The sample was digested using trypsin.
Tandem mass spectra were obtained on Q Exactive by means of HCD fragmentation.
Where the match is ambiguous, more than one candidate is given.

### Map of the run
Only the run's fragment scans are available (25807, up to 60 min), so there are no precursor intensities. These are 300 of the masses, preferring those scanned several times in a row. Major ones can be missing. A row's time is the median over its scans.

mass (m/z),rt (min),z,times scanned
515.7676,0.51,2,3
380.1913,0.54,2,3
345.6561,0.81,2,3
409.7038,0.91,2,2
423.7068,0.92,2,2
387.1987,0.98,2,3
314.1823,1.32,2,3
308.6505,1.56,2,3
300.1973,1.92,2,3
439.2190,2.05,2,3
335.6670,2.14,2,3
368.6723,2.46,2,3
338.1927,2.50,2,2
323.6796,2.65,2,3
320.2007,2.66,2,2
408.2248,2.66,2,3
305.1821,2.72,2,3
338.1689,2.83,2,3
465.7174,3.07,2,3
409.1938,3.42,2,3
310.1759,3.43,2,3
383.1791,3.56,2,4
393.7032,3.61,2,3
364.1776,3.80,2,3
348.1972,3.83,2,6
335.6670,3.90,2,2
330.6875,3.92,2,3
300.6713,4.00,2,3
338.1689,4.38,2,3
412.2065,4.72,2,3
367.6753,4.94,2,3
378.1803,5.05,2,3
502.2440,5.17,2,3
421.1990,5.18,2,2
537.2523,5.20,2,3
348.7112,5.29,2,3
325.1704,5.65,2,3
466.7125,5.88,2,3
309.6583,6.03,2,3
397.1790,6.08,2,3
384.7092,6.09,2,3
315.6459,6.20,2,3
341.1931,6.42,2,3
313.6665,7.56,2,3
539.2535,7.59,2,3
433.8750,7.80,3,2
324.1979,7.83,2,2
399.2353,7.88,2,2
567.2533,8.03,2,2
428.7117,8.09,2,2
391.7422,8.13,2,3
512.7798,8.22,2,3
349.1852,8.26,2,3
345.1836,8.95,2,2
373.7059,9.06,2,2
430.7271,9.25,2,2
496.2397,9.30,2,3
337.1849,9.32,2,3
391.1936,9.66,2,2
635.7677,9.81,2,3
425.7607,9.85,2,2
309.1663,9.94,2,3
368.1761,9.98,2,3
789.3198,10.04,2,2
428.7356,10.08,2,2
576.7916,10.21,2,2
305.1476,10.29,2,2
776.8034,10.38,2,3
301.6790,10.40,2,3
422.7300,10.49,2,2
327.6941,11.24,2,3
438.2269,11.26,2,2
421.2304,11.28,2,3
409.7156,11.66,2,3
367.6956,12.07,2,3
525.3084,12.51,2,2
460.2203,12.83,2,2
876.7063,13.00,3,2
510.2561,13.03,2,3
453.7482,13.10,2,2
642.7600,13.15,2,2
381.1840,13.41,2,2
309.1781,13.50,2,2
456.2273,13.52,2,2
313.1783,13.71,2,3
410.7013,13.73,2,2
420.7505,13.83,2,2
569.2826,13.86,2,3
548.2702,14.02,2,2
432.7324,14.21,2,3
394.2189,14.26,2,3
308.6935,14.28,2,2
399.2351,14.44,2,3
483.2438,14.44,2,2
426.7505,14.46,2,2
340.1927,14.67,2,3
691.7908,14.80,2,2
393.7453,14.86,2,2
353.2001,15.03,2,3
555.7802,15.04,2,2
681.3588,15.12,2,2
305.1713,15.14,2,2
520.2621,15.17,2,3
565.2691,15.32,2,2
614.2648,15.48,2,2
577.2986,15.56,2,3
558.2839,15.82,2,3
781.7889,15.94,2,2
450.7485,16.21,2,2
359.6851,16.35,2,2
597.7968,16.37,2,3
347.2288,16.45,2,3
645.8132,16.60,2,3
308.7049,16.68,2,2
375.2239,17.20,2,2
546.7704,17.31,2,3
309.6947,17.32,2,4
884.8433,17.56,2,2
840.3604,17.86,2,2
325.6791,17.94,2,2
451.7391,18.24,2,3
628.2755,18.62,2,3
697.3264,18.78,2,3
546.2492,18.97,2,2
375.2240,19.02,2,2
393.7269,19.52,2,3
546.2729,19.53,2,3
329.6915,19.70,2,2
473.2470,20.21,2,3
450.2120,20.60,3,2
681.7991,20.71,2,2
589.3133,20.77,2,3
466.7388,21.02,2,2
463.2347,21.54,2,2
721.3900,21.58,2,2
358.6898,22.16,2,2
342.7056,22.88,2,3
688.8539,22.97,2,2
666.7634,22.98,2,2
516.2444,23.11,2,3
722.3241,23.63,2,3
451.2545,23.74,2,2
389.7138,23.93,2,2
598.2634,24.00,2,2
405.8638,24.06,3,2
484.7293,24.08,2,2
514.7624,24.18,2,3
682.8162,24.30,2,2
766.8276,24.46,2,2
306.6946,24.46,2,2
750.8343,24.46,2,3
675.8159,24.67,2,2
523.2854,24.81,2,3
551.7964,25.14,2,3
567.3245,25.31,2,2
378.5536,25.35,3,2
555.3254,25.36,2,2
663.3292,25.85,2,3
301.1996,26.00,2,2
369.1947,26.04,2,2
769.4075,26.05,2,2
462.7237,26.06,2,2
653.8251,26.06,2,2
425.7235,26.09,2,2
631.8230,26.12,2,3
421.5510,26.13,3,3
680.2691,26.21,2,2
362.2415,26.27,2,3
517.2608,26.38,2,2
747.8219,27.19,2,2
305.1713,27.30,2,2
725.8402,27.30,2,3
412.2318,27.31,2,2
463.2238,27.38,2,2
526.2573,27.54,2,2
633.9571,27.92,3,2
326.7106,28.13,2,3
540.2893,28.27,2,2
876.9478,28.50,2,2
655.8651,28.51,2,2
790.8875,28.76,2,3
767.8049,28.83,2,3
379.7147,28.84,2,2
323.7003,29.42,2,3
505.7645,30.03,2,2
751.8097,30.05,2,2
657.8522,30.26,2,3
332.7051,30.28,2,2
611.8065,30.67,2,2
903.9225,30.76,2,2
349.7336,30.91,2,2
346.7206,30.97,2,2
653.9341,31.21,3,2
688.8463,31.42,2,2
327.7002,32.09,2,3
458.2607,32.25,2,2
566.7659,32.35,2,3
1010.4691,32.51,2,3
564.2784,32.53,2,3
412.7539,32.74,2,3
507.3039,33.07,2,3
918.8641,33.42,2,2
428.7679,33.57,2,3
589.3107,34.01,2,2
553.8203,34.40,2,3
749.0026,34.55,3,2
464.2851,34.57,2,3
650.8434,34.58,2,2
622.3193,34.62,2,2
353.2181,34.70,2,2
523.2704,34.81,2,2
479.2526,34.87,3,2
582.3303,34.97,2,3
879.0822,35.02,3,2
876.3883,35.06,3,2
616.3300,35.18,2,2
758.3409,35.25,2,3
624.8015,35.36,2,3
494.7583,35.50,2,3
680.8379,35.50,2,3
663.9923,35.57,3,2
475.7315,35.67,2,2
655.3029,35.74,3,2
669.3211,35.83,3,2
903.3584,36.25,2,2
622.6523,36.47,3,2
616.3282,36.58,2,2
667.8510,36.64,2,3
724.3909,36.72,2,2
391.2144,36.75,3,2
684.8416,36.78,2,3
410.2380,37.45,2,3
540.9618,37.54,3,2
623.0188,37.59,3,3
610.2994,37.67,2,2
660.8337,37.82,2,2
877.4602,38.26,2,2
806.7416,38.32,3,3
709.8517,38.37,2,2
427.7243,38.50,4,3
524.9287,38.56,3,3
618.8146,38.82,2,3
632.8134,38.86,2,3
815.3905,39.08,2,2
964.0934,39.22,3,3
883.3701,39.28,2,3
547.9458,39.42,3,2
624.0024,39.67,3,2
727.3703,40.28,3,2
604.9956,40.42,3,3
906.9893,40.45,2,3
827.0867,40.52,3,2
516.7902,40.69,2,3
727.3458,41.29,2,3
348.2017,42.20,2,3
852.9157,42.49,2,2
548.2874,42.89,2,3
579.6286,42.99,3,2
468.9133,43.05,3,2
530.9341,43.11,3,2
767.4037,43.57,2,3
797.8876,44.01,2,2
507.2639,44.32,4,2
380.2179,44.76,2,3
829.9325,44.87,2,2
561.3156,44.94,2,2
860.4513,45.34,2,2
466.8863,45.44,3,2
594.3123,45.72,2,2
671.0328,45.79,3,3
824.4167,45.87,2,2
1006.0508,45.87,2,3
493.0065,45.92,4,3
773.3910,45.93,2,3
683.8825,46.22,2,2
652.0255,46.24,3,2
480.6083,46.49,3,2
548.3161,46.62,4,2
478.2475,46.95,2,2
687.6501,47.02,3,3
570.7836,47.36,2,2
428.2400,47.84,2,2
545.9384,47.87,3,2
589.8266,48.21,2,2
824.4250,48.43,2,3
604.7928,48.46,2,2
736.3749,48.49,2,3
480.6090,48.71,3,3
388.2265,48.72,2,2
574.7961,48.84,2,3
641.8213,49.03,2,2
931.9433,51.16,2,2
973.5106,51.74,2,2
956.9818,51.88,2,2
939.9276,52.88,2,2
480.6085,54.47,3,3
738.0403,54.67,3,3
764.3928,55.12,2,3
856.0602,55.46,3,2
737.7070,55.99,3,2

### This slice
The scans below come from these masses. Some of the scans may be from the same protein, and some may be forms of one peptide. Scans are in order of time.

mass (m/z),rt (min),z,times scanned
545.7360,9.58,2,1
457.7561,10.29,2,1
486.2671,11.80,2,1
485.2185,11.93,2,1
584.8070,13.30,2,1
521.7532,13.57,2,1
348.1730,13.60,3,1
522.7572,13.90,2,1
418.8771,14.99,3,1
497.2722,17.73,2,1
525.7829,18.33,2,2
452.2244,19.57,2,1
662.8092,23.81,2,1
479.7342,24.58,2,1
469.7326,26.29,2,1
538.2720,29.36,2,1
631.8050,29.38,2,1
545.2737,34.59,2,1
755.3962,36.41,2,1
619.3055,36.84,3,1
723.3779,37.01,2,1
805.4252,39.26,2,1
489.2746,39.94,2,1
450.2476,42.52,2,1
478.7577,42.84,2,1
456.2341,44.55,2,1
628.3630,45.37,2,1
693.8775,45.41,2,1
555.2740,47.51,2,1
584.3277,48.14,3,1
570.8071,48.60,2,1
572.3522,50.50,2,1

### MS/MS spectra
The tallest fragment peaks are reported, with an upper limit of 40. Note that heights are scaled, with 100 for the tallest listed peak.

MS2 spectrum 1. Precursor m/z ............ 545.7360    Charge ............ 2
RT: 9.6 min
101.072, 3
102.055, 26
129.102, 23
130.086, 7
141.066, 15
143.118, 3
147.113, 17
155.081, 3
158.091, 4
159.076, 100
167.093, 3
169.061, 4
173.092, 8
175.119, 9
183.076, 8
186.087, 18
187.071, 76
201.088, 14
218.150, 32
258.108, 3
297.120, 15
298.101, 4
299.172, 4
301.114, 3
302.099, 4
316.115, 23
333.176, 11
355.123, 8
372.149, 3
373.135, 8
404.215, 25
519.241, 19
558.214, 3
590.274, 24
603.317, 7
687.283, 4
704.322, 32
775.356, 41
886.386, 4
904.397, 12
Fragment matches: y1 147.113, y2 218.150, y3 333.176, y4 404.215, y5 519.241, y6 590.274, y7 704.322, y8 775.356, y9 904.397, b2 187.071, b3 316.115, y1-H2O 129.102, y1-NH3 130.086, y9-H2O 886.386, b2-H2O 169.061, b3-H2O 298.101, a2 159.076, int AN-CO 158.091, int AE-CO 173.092, int AE-H2O 183.076, int AN 186.087, int AE 201.088, int ADA 258.108, int NAD 301.114, int DAD 302.099, int ANAD 372.149, int ADAD 373.135, Imm-E 102.055
Plausible peptides:
1. DAEANADADAK: confident, 99%

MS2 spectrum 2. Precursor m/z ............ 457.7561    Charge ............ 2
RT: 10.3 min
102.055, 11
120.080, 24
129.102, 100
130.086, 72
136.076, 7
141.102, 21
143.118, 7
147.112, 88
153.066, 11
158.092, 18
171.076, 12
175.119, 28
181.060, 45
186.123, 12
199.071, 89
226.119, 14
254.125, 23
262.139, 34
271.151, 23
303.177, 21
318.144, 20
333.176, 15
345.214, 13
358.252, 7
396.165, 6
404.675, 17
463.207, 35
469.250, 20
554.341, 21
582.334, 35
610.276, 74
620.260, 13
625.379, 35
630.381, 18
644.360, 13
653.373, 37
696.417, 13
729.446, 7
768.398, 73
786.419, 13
Fragment matches: y1 147.112, y2 262.139, y3 333.176, y6 644.360, b2 271.151, b4 469.250, b5 582.334, b6 653.373, b7 768.398, y1-H2O 129.102, y1-NH3 130.086, b2-NH3 254.125, a5 554.341, a6 625.379
Plausible peptides:
1. NRPTLADK: confident, 99%

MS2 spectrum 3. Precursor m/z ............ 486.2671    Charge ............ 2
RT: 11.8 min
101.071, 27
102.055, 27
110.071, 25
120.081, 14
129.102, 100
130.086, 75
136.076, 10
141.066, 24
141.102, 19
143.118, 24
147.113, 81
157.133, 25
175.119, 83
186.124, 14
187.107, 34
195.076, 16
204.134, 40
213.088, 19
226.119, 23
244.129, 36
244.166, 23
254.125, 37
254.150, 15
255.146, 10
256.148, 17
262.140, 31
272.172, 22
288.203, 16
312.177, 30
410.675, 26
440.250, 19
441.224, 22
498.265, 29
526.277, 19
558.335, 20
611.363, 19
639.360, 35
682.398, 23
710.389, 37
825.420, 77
Fragment matches: nothing assigned
Plausible peptides: unassigned

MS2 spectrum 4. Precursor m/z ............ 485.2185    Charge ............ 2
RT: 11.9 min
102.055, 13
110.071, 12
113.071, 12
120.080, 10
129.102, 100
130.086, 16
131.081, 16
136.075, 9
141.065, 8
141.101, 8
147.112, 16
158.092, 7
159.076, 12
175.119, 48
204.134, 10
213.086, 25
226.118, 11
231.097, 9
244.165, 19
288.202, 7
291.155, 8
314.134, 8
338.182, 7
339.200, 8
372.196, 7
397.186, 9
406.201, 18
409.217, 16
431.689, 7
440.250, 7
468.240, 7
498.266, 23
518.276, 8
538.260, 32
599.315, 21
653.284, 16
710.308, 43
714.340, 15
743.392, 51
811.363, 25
Fragment matches: y1 175.119, y2 338.182, y3 409.217, y4 538.260, y5 653.284, y6 710.308, y7 811.363, b2 159.076, y1-NH3 158.092, b2-H2O 141.065, a2 131.081, Imm-E 102.055, Imm-Y 136.075
Plausible peptides:
1. ASTGDEAYR: confident, 99%

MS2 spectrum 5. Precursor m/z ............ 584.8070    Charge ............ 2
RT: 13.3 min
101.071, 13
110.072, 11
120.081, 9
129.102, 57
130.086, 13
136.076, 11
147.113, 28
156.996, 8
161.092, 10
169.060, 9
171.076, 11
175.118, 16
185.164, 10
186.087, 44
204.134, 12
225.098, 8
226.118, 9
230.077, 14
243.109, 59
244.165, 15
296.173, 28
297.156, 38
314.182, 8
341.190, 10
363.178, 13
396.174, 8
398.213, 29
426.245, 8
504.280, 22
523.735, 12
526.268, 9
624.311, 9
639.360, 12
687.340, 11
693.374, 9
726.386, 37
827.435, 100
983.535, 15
Fragment matches: y1 147.113, y2 204.134, y3 341.190, y4 398.213, y5 526.268, y6 639.360, y7 726.386, y8 827.435, y10 983.535, b2 186.087, b3 243.109, y1-H2O 129.102, y1-NH3 130.086, b2-NH3 169.060, b3-H2O 225.098, Imm-Q 101.071, Imm-H 110.072
Plausible peptides:
1. ANGVTSLQGHGK: confident, 99%

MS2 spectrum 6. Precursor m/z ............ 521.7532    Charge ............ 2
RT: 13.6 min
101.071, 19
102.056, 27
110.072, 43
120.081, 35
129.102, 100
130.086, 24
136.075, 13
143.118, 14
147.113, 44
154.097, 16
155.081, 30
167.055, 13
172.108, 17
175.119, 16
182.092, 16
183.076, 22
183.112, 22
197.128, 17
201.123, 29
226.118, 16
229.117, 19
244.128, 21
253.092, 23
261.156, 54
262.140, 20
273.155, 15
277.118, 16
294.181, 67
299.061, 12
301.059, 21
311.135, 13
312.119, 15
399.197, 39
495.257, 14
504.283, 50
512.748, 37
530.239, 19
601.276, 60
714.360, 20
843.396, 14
Fragment matches: y1 147.113, y2 262.140, y3 399.197, y4 530.239, y5 601.276, y6 714.360, y7 843.396, y1-H2O 129.102, y1-NH3 130.086, y2-H2O 244.128, b2-H2O 182.092, b2-NH3 183.076, b3-H2O 311.135, b3-NH3 312.119, b5-H2O 495.257, a1 101.071, a2 172.108, precursor-H2O++ 512.748, int HD 253.092, Imm-E 102.056, Imm-H 110.072
Plausible peptides:
1. QAEIAMHDK: confident, 99%

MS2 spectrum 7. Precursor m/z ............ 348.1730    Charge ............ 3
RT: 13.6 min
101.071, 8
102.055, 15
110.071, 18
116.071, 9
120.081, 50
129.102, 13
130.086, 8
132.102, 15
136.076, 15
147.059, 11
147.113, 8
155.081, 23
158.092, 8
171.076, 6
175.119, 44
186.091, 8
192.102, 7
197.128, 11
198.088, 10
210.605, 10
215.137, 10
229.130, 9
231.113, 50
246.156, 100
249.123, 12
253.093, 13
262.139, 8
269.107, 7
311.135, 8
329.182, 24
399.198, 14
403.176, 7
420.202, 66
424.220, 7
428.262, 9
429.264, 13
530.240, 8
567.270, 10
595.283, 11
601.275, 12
Same neutral mass as scan 6, at another charge and at about the same time. Recurring here: that scan's y1, y2, y3, y4 and y5.
Fragment matches: y1 147.113, y2 262.139, y3 399.198, y4 530.240, y5 601.275, y1-H2O 129.102, y1-NH3 130.086, b3-H2O 311.135, b4-H2O 424.220, a1 101.071, Imm-E 102.055, Imm-H 110.071
Plausible peptides:
1. QAEIAMHDK: fairly confident, 90%

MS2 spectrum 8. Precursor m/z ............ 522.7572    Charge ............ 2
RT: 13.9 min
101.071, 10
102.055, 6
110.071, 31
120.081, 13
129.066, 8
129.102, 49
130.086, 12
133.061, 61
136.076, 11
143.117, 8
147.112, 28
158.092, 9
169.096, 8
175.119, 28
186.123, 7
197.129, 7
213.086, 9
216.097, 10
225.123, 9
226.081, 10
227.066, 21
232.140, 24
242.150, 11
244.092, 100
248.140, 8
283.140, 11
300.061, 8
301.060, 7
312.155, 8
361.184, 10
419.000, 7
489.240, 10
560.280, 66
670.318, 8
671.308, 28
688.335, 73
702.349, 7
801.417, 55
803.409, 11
Fragment matches: y1 175.119, y2 232.140, y3 361.184, y4 489.240, y5 560.280, y6 688.335, y7 801.417, b2 244.092, y1-NH3 158.092, y6-NH3 671.308, b2-H2O 226.081, b2-NH3 227.066, a2 216.097, int QL 242.150, Imm-Q 101.071, Imm-E 102.055
Plausible peptides:
1. DQLQAQEGR: confident, 99%

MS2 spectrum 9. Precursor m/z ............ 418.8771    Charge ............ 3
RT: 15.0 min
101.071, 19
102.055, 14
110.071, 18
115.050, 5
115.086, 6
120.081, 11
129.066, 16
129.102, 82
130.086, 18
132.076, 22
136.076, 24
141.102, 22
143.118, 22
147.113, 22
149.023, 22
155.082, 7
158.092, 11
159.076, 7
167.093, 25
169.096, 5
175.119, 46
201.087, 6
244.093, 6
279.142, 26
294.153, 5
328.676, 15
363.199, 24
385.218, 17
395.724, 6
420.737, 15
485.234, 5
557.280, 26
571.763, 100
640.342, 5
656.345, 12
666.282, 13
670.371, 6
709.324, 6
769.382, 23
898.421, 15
Fragment matches: y1 175.119, y3 363.199, y4 557.280, y4++ 279.142, y5 656.345, y5++ 328.676, y6++ 385.218, y7++ 420.737, y1-NH3 158.092, int GDA 244.093, Imm-Q 101.071, Imm-H 110.071
Plausible peptides:
1. NQGDALVH(+57.02)STR: fairly confident, 90%

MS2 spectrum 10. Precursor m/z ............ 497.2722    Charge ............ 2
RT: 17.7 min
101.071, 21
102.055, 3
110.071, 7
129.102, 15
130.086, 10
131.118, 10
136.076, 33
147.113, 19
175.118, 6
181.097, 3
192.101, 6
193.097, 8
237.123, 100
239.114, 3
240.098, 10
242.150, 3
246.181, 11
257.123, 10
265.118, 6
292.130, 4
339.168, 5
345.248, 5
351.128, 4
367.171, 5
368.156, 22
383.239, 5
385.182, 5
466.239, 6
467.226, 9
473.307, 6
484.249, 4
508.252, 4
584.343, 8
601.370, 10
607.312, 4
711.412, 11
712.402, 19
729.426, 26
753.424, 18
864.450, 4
Fragment matches: y1 147.113, y2 246.181, y3 345.248, y4 473.307, y5 601.370, y6 729.426, b2 265.118, y1-H2O 129.102, y1-NH3 130.086, y5-NH3 584.343, y6-NH3 712.402, a2 237.123, int QQ 257.123, int YQ 292.130, int QQQ 385.182, int QQQV 484.249, Imm-Q 101.071, Imm-Y 136.076
Plausible peptides:
1. TYQQQVVK: confident, 99%

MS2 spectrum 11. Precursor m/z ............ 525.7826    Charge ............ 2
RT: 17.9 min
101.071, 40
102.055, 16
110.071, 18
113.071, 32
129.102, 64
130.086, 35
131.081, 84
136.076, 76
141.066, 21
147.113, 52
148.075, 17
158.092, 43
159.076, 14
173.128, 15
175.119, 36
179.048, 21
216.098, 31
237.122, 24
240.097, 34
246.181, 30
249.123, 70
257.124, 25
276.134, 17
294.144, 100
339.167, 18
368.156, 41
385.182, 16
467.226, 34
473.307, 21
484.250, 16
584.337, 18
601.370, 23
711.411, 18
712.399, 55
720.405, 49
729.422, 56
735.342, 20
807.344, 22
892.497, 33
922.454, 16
Compared with scan 10, the neutral mass is about 57.02 Da heavier. Recurring here: scan 10's y1, y2, y4, y5 and y6.
Fragment matches: y1 147.113, y2 246.181, y4 473.307, y5 601.370, y6 729.422, b1 159.076, y1-H2O 129.102, y1-NH3 130.086, y5-NH3 584.337, y6-NH3 712.399, a1 131.081, a2 294.144, int QQ 257.124, int QQQ 385.182, int QQQV 484.250, Imm-Q 101.071, Imm-Y 136.076
Plausible peptides:
1. (+57.02)-TYQQQVVK: fairly confident, 85%

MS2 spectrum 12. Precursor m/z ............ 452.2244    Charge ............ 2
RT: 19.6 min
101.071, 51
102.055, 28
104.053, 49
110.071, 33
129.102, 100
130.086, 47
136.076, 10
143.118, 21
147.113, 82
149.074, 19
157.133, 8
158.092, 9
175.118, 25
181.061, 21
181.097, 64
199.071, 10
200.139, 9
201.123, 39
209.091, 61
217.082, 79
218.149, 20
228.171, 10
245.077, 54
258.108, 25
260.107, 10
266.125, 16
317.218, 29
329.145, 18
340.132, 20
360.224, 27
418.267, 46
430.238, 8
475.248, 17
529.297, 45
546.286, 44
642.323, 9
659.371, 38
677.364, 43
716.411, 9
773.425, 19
Fragment matches: y1 147.113, y2 218.149, y4 360.224, y5 475.248, y6 546.286, y7 659.371, b2 245.077, y1-H2O 129.102, y1-NH3 130.086, y2-H2O 200.139, y2-NH3 201.123, a2 217.082, int ADA 258.108, int ADAA 329.145, Imm-E 102.055
Plausible peptides:
1. DELADAAAK: confident, 99%

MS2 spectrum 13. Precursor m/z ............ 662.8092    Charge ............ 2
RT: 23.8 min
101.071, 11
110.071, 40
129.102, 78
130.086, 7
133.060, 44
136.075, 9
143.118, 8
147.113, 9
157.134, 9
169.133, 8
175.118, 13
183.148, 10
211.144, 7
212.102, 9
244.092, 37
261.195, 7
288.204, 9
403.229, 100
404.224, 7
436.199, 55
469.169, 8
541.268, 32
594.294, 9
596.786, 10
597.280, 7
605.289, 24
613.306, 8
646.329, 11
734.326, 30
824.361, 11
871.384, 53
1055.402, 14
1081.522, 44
Fragment matches: y3 403.229, y5 605.289, y6 734.326, y7 871.384, y7++ 436.199, y9 1081.522, y9++ 541.268, b2 244.092, y10-NH3++ 596.786, int PI-CO 183.148, int PI 211.144, int HESD 469.169, Imm-Q 101.071, Imm-H 110.071
Plausible peptides:
1. DQPIHESDLRD: confident, 99%

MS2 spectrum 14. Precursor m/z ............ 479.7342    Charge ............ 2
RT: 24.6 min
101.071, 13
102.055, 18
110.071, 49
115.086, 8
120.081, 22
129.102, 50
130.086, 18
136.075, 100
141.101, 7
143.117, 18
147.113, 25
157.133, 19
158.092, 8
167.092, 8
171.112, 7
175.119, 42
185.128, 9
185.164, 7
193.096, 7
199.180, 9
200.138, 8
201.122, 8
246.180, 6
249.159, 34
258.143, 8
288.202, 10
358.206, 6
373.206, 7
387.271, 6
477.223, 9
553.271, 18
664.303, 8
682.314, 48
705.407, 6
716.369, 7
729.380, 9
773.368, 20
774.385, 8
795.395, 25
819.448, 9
Fragment matches: y1 175.119, y4 553.271, y5 682.314, y6 795.395, y1-NH3 158.092, y5-H2O 664.303, a2 249.159, Imm-E 102.055, Imm-Y 136.075
Plausible peptides:
1. YLENTYR: confident, 98%

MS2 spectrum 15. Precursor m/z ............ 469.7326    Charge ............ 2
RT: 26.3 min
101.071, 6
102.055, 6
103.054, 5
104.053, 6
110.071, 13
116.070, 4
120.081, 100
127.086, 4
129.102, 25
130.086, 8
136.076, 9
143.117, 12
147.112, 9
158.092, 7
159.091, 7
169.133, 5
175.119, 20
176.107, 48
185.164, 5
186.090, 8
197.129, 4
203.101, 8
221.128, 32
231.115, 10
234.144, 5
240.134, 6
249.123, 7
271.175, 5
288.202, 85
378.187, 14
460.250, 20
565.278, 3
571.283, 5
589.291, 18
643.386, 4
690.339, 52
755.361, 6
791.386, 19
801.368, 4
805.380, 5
Fragment matches: y1 175.119, y2 288.202, y4 460.250, y5 589.291, y6 690.339, y7 791.386, b2 249.123, y1-NH3 158.092, y2-NH3 271.175, y5-H2O 571.283, b2-H2O 231.115, a2 221.128, int TT 203.101, Imm-E 102.055, Imm-F 120.081
Plausible peptides:
1. FTTEGDLR: confident, 99%

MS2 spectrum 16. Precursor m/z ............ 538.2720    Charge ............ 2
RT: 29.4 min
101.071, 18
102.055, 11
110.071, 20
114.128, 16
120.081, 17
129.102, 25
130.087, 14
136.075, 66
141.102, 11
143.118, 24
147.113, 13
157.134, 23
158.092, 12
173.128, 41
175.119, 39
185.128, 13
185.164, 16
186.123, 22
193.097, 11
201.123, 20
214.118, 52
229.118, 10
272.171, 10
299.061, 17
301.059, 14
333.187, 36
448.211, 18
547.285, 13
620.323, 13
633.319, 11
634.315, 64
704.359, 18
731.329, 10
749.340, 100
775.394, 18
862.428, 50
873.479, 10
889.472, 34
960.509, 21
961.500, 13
Fragment matches: y1 175.119, y3 333.187, y4 448.211, y5 547.285, y6 634.315, y7 749.340, y8 862.428, y9 961.500, b3 214.118, y1-NH3 158.092, y7-H2O 731.329, a3 186.123, int ID-CO 201.123, int ID 229.118
Plausible peptides:
1. GGVIDSVDASR: confident, 99%

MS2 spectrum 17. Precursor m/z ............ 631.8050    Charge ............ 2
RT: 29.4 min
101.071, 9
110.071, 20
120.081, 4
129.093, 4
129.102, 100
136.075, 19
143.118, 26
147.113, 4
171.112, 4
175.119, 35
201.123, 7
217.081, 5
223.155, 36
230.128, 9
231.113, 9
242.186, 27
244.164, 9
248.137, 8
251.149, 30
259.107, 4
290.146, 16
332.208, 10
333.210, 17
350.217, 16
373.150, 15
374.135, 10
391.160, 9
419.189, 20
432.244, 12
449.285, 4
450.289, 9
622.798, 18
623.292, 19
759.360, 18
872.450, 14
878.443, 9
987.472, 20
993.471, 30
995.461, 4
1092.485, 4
Fragment matches: y1 175.119, y2 290.146, y3 419.189, y6 759.360, y7 872.450, y8 987.472, b3 391.160, b2-NH3 259.107, b3-H2O 373.150, b3-NH3 374.135, a1 101.071, a2 248.137, precursor-H2O++ 622.798, precursor-NH3++ 623.292, Imm-F 120.081
Plausible peptides:
1. QFDLKPDEDR: confident, 99%

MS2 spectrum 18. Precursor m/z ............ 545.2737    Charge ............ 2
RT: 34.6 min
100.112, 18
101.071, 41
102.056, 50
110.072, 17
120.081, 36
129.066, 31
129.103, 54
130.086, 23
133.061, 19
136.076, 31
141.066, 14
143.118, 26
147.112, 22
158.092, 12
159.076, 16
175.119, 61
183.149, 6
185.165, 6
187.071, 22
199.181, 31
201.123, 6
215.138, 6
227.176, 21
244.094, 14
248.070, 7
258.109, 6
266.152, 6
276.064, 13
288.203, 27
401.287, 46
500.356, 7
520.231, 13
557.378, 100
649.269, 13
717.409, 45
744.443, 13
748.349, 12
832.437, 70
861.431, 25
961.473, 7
Fragment matches: y1 175.119, y2 288.203, y3 401.287, y4 500.356, y5 557.378, y6 717.409, y7 832.437, y8 961.473, b2 129.066, b3 258.109, y1-NH3 158.092, a2 101.071, int GE-CO 159.076, int GE 187.071, int LL-CO 199.181, int LL 227.176, int N(+0.98)C(+57.02)-CO 248.070, int N(+0.98)C(+57.02) 276.064, Imm-E 102.056
Plausible peptides:
1. AGEN(+0.98)C(+57.02)GVLLR: confident, 99%

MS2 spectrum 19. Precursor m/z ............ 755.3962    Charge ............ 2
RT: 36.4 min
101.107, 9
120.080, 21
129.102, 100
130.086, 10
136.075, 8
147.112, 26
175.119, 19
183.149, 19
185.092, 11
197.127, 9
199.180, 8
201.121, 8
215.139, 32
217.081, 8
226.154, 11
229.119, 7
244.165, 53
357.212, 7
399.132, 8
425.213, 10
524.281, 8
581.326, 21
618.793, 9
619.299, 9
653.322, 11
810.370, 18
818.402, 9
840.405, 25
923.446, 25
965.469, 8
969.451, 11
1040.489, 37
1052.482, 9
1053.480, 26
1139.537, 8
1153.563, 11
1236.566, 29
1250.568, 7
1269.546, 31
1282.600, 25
Fragment matches: y1 147.112, y5 581.326, y8 840.405, y9 969.451, y10 1040.489, y11 1153.563, y12 1282.600, b3 357.212, b12 1250.568, y1-H2O 129.102, y1-NH3 130.086, a1 101.107, Imm-F 120.080
Plausible peptides:
1. KVEIAESGDSSFIK: confident, 99%
Likely also present: EISEGDEVEVYSR, 2+, precursor 756.34. Ions: y1 175.119, y3 425.213, y4 524.281, y5 653.322, y9 1053.480, y11 1269.546

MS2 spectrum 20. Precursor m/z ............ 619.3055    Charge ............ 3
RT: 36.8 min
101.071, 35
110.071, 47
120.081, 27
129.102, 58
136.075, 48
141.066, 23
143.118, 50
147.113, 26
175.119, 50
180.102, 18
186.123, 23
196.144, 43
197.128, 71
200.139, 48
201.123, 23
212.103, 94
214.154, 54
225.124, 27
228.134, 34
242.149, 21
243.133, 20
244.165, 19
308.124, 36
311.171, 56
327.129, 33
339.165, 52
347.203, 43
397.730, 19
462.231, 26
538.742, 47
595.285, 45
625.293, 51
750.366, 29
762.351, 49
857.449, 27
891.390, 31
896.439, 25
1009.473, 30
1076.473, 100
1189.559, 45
Fragment matches: y1 175.119, y3 347.203, y4 462.231, y5 625.293, y6 762.351, y7 891.390, y9 1076.473, y9++ 538.742, y10 1189.559, y10++ 595.285, y13++ 750.366, b2 242.149, b2-NH3 225.124, b3-H2O 339.165, a1 101.071, a2 214.154, int PN 212.103, int PNV 311.171, int DPN 327.129, Imm-H 110.071, Imm-Y 136.075
Plausible peptides:
1. QLDPNVIGQEHYDTAR: confident, 99%

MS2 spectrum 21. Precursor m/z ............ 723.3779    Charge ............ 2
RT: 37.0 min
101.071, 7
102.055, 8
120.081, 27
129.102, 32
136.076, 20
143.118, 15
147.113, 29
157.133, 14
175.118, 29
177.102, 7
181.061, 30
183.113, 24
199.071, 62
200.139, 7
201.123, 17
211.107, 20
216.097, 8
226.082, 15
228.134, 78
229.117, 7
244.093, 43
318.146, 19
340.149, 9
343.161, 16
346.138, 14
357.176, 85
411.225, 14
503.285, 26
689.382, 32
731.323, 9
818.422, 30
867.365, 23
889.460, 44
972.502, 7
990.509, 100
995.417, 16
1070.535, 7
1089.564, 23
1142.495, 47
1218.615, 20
Fragment matches: y1 147.113, y7 818.422, y8 889.460, y9 990.509, y11 1218.615, b2 228.134, b3 357.176, y1-H2O 129.102, y9-H2O 972.502, b2-NH3 211.107, b3-NH3 340.149, a2 200.139, int VT-H2O 183.113, int VT 201.123, int NE-CO 216.097, int NE-H2O 226.082, int EV 229.117, int NE 244.093, int NEV 343.161, Imm-Q 101.071, Imm-E 102.055
Plausible peptides:
1. INEVTADSVQEIK: confident, 99%

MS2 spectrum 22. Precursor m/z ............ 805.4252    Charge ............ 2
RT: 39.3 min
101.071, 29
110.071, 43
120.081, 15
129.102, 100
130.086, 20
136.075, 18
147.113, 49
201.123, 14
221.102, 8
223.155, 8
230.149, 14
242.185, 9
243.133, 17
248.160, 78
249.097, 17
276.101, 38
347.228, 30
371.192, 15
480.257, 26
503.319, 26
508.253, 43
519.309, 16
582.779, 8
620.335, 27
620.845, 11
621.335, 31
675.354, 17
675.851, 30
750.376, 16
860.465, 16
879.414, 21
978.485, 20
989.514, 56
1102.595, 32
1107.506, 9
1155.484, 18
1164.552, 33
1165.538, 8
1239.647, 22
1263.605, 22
Fragment matches: y1 147.113, y2 248.160, y3 347.228, y5 503.319, y8 860.465, y9 989.514, y10 1102.595, y11 1239.647, y11++ 620.335, b2 243.133, b3 371.192, b4 508.253, b5 621.335, b6 750.376, b7 879.414, b8 978.485, b10 1164.552, b10++ 582.779, y1-H2O 129.102, y1-NH3 130.086, y2-H2O 230.149, y12-H2O++ 675.354, y12-NH3++ 675.851, a4 480.257, int VT 201.123, Imm-Q 101.071, Imm-H 110.071
Plausible peptides:
1. LEQHIEEVEGVVTK: confident, 99%

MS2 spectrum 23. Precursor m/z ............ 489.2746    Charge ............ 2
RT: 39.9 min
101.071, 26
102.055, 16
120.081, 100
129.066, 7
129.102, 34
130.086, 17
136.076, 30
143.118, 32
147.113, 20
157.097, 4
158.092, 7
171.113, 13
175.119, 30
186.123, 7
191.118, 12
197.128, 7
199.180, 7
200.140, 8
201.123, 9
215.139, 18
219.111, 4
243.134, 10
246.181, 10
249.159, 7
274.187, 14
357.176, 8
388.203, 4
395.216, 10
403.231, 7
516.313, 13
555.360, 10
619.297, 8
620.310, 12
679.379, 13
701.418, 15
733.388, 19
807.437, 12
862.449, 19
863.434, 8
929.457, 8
Fragment matches: y1 175.119, y2 274.187, y3 403.231, y4 516.313, y5 679.379, y6 807.437, b2 171.113, y1-NH3 158.092, y6-H2O++ 395.216, a2 143.118, Imm-Q 101.071, Imm-E 102.055, Imm-Y 136.076
Plausible peptides:
1. GIQYIEVR: confident, 99%

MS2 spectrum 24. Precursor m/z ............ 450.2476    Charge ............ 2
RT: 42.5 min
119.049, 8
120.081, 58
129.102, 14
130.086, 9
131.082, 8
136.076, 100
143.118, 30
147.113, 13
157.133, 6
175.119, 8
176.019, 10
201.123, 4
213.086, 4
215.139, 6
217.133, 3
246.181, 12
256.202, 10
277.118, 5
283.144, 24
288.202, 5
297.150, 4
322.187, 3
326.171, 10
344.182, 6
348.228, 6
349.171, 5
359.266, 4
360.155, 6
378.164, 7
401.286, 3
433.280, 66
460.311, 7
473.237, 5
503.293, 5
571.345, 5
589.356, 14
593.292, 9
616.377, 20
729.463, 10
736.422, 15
Fragment matches: y1 147.113, y2 246.181, y3 359.266, y4 460.311, y5 589.356, y6 736.422, y1-H2O 129.102, y1-NH3 130.086, y5-H2O 571.345, a2 283.144, int TL 215.139, int FE 277.118, int ETL-H2O 326.171, int ETL 344.182, int FET-H2O 360.155, int FET 378.164, Imm-F 120.081, Imm-Y 136.076
Plausible peptides:
1. YFETLVK: confident, 99%

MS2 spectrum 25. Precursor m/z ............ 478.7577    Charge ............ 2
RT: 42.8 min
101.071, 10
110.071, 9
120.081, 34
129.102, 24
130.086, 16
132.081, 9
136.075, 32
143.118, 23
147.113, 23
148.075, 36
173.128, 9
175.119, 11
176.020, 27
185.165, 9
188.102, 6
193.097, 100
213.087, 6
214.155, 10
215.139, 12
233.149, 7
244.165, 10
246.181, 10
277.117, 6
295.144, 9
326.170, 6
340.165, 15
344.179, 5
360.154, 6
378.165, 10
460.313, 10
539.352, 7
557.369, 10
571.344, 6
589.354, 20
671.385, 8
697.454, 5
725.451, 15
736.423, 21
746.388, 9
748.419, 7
Against scan 24, this peptide measures about 57.02 Da heavier. The peaks in common include that scan's y1, y2, y4, y5 and y6.
Fragment matches: y1 147.113, y2 246.181, y4 460.313, y5 589.354, y6 736.423, y1-H2O 129.102, y1-NH3 130.086, y5-H2O 571.344, a1 193.097, a2 340.165, int TL 215.139, int FE 277.117, int ETL-H2O 326.170, int ETL 344.179, int FET-H2O 360.154, int FET 378.165, Imm-F 120.081, Imm-Y 136.075
Plausible peptides:
1. (+57.02)-YFETLVK: fairly confident, 85%

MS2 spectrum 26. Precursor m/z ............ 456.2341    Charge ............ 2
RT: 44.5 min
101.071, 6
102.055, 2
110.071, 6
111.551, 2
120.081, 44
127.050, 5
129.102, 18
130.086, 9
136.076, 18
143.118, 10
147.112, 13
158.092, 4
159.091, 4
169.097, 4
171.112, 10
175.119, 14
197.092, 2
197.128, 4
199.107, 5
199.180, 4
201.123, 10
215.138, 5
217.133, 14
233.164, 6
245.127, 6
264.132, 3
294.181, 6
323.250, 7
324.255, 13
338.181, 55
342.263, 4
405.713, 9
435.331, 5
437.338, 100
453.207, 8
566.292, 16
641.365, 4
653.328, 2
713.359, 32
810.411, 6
Fragment matches: y1 175.119, y2 338.181, y3 453.207, y4 566.292, y5 713.359, y6 810.411, y6++ 405.713, b2 199.107, y1-NH3 158.092, a2 171.112, int PF-CO 217.133, int PF 245.127, Imm-F 120.081, Imm-Y 136.076
Plausible peptides:
1. TPFLDYR: confident, 99%

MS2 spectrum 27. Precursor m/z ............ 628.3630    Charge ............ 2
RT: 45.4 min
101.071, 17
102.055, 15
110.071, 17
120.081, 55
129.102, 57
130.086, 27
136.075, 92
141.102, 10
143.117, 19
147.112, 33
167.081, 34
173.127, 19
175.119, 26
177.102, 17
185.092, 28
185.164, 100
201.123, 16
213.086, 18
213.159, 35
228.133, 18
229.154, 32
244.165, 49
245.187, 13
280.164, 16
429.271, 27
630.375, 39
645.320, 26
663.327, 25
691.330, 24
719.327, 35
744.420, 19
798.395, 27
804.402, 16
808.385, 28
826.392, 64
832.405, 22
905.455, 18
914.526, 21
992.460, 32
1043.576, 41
Fragment matches: y1 147.112, y6 630.375, y7 744.420, y9 914.526, y10 1043.576, b2 213.159, y1-H2O 129.102, y1-NH3 130.086, y2-NH3 201.123, a2 185.164, Imm-E 102.055
Plausible peptides:
1. LVEGLNPTTLAK: fairly confident, 90%

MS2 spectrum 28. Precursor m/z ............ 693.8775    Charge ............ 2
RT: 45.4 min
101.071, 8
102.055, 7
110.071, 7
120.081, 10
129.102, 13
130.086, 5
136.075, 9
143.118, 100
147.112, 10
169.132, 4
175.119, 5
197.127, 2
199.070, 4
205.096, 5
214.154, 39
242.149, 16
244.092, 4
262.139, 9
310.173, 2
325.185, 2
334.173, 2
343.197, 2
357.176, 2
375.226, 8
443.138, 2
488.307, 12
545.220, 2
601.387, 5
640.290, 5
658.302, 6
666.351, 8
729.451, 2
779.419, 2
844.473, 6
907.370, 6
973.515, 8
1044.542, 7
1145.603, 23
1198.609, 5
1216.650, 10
Fragment matches: y1 147.112, y2 262.139, y3 375.226, y4 488.307, y5 601.387, y6 729.451, y7 844.473, y8 973.515, y9 1044.542, y10 1145.603, y11 1216.650, b2 242.149, b3 343.197, b6 658.302, y1-H2O 129.102, y1-NH3 130.086, b3-H2O 325.185, b6-H2O 640.290, a1 143.118, a2 214.154, int DQ 244.092, int DQI 357.176, Imm-Q 101.071, Imm-E 102.055
Plausible peptides:
1. (+57.02)-IATAEDQILLDK: fairly confident, 85%

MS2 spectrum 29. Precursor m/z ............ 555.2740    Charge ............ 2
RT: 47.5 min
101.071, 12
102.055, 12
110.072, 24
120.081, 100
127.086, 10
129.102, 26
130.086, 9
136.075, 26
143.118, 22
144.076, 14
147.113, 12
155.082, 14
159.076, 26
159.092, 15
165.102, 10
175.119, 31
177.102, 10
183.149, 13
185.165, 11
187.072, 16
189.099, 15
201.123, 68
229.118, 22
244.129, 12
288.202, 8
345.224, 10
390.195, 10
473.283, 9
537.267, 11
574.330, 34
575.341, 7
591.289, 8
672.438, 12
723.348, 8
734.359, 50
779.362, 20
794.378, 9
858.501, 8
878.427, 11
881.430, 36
Fragment matches: y1 175.119, y2 288.202, y3 345.224, y4 473.283, y5 574.330, y6 734.359, y7 881.430, b2 229.118, a2 201.123, Imm-Q 101.071, Imm-F 120.081
Plausible peptides:
1. DLFC(+57.02)TQGIR: confident, 99%

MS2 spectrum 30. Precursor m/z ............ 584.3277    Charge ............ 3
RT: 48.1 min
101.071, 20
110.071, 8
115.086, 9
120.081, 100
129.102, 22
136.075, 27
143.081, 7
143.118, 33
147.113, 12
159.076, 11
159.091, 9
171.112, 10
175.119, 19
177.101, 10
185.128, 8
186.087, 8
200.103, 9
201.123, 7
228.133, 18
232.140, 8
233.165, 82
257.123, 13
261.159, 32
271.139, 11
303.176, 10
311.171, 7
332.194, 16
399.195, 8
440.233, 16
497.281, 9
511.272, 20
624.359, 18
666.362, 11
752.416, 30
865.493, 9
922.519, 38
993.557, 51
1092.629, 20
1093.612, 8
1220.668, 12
Fragment matches: y1 175.119, y2 232.140, y3 303.176, y4 440.233, y5 511.272, y6 624.359, y7 752.416, y8 865.493, y9 922.519, y10 993.557, y10++ 497.281, y11 1092.629, b2 261.159, b3 332.194, y14-NH3++ 666.362, a2 233.165, int AA-CO 115.086, int AA 143.081, int AV-CO 143.118, int AV 171.112, int IA 185.128, int QG 186.087, int AQ 200.103, int GAV 228.133, int AQG 257.123, int AAQ 271.139, Imm-Q 101.071, Imm-H 110.071, Imm-F 120.081
Plausible peptides:
1. FIAAQGAVAGIQLAHAGR: confident, 99%

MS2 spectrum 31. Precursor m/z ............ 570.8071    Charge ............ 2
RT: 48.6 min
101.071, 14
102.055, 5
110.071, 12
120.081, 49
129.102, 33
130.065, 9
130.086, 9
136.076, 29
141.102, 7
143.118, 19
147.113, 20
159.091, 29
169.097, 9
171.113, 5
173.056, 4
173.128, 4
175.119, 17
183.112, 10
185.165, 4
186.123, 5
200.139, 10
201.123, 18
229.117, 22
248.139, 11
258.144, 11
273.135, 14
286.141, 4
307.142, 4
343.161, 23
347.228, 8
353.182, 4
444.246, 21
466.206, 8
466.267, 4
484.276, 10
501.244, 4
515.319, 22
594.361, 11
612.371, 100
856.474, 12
Fragment matches: y1 147.113, y3 347.228, y5 515.319, y6 612.371, b2 229.117, b3 343.161, y1-H2O 129.102, y1-NH3 130.086, y6-H2O 594.361, a2 201.123, int PA-CO 141.102, int PA 169.097, int PPAS 353.182, int PPASL 466.267, Imm-W 159.091
Plausible peptides:
1. LDNWPPASLK: confident, 99%

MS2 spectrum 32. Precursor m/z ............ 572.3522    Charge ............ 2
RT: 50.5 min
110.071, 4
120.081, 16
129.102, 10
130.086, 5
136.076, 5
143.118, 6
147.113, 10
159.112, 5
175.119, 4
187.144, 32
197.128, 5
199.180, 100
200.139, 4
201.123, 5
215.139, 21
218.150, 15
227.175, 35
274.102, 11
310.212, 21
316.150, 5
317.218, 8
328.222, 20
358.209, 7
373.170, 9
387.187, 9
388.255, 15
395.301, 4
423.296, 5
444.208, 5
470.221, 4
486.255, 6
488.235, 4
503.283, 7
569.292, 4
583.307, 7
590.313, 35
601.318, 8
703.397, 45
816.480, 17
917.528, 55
Fragment matches: y1 147.113, y2 218.150, y3 317.218, y4 388.255, y5 503.283, y6 590.313, y7 703.397, y8 816.480, y9 917.528, b2 227.175, b3 328.222, y1-H2O 129.102, y1-NH3 130.086, y2-H2O 200.139, y2-NH3 201.123, y5-NH3 486.255, b3-H2O 310.212, b4-H2O 423.296, a2 199.180, int IT-CO 187.144, int IT-H2O 197.128, int IT 215.139, int SDA 274.102, int ISD 316.150, int SDAV 373.170, int ISDA 387.187
Plausible peptides:
1. LITLISDAVAK: confident, 99%

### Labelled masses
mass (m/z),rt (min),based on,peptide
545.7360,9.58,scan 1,DAEANADADAK
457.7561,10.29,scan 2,NRPTLADK
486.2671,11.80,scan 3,unlabelled
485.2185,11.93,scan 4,ASTGDEAYR
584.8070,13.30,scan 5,ANGVTSLQGHGK
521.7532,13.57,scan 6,QAEIAMHDK
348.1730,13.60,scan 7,QAEIAMHDK
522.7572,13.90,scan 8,DQLQAQEGR
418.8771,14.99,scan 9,NQGDALVH(+57.02)STR
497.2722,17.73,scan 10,TYQQQVVK
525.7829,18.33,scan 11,(+57.02)-TYQQQVVK
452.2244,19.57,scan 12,DELADAAAK
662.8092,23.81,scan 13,DQPIHESDLRD
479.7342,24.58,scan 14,YLENTYR
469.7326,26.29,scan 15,FTTEGDLR
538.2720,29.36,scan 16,GGVIDSVDASR
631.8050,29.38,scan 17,QFDLKPDEDR
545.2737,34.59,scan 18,AGEN(+0.98)C(+57.02)GVLLR
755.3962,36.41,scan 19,KVEIAESGDSSFIK
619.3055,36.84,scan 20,QLDPNVIGQEHYDTAR
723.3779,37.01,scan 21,INEVTADSVQEIK
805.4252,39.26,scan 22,LEQHIEEVEGVVTK
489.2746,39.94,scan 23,GIQYIEVR
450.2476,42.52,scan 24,YFETLVK
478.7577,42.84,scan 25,(+57.02)-YFETLVK
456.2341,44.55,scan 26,TPFLDYR
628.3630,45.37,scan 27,LVEGLNPTTLAK
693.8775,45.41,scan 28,(+57.02)-IATAEDQILLDK
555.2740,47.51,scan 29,DLFC(+57.02)TQGIR
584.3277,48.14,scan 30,FIAAQGAVAGIQLAHAGR
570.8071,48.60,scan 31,LDNWPPASLK
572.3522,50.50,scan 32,LITLISDAVAK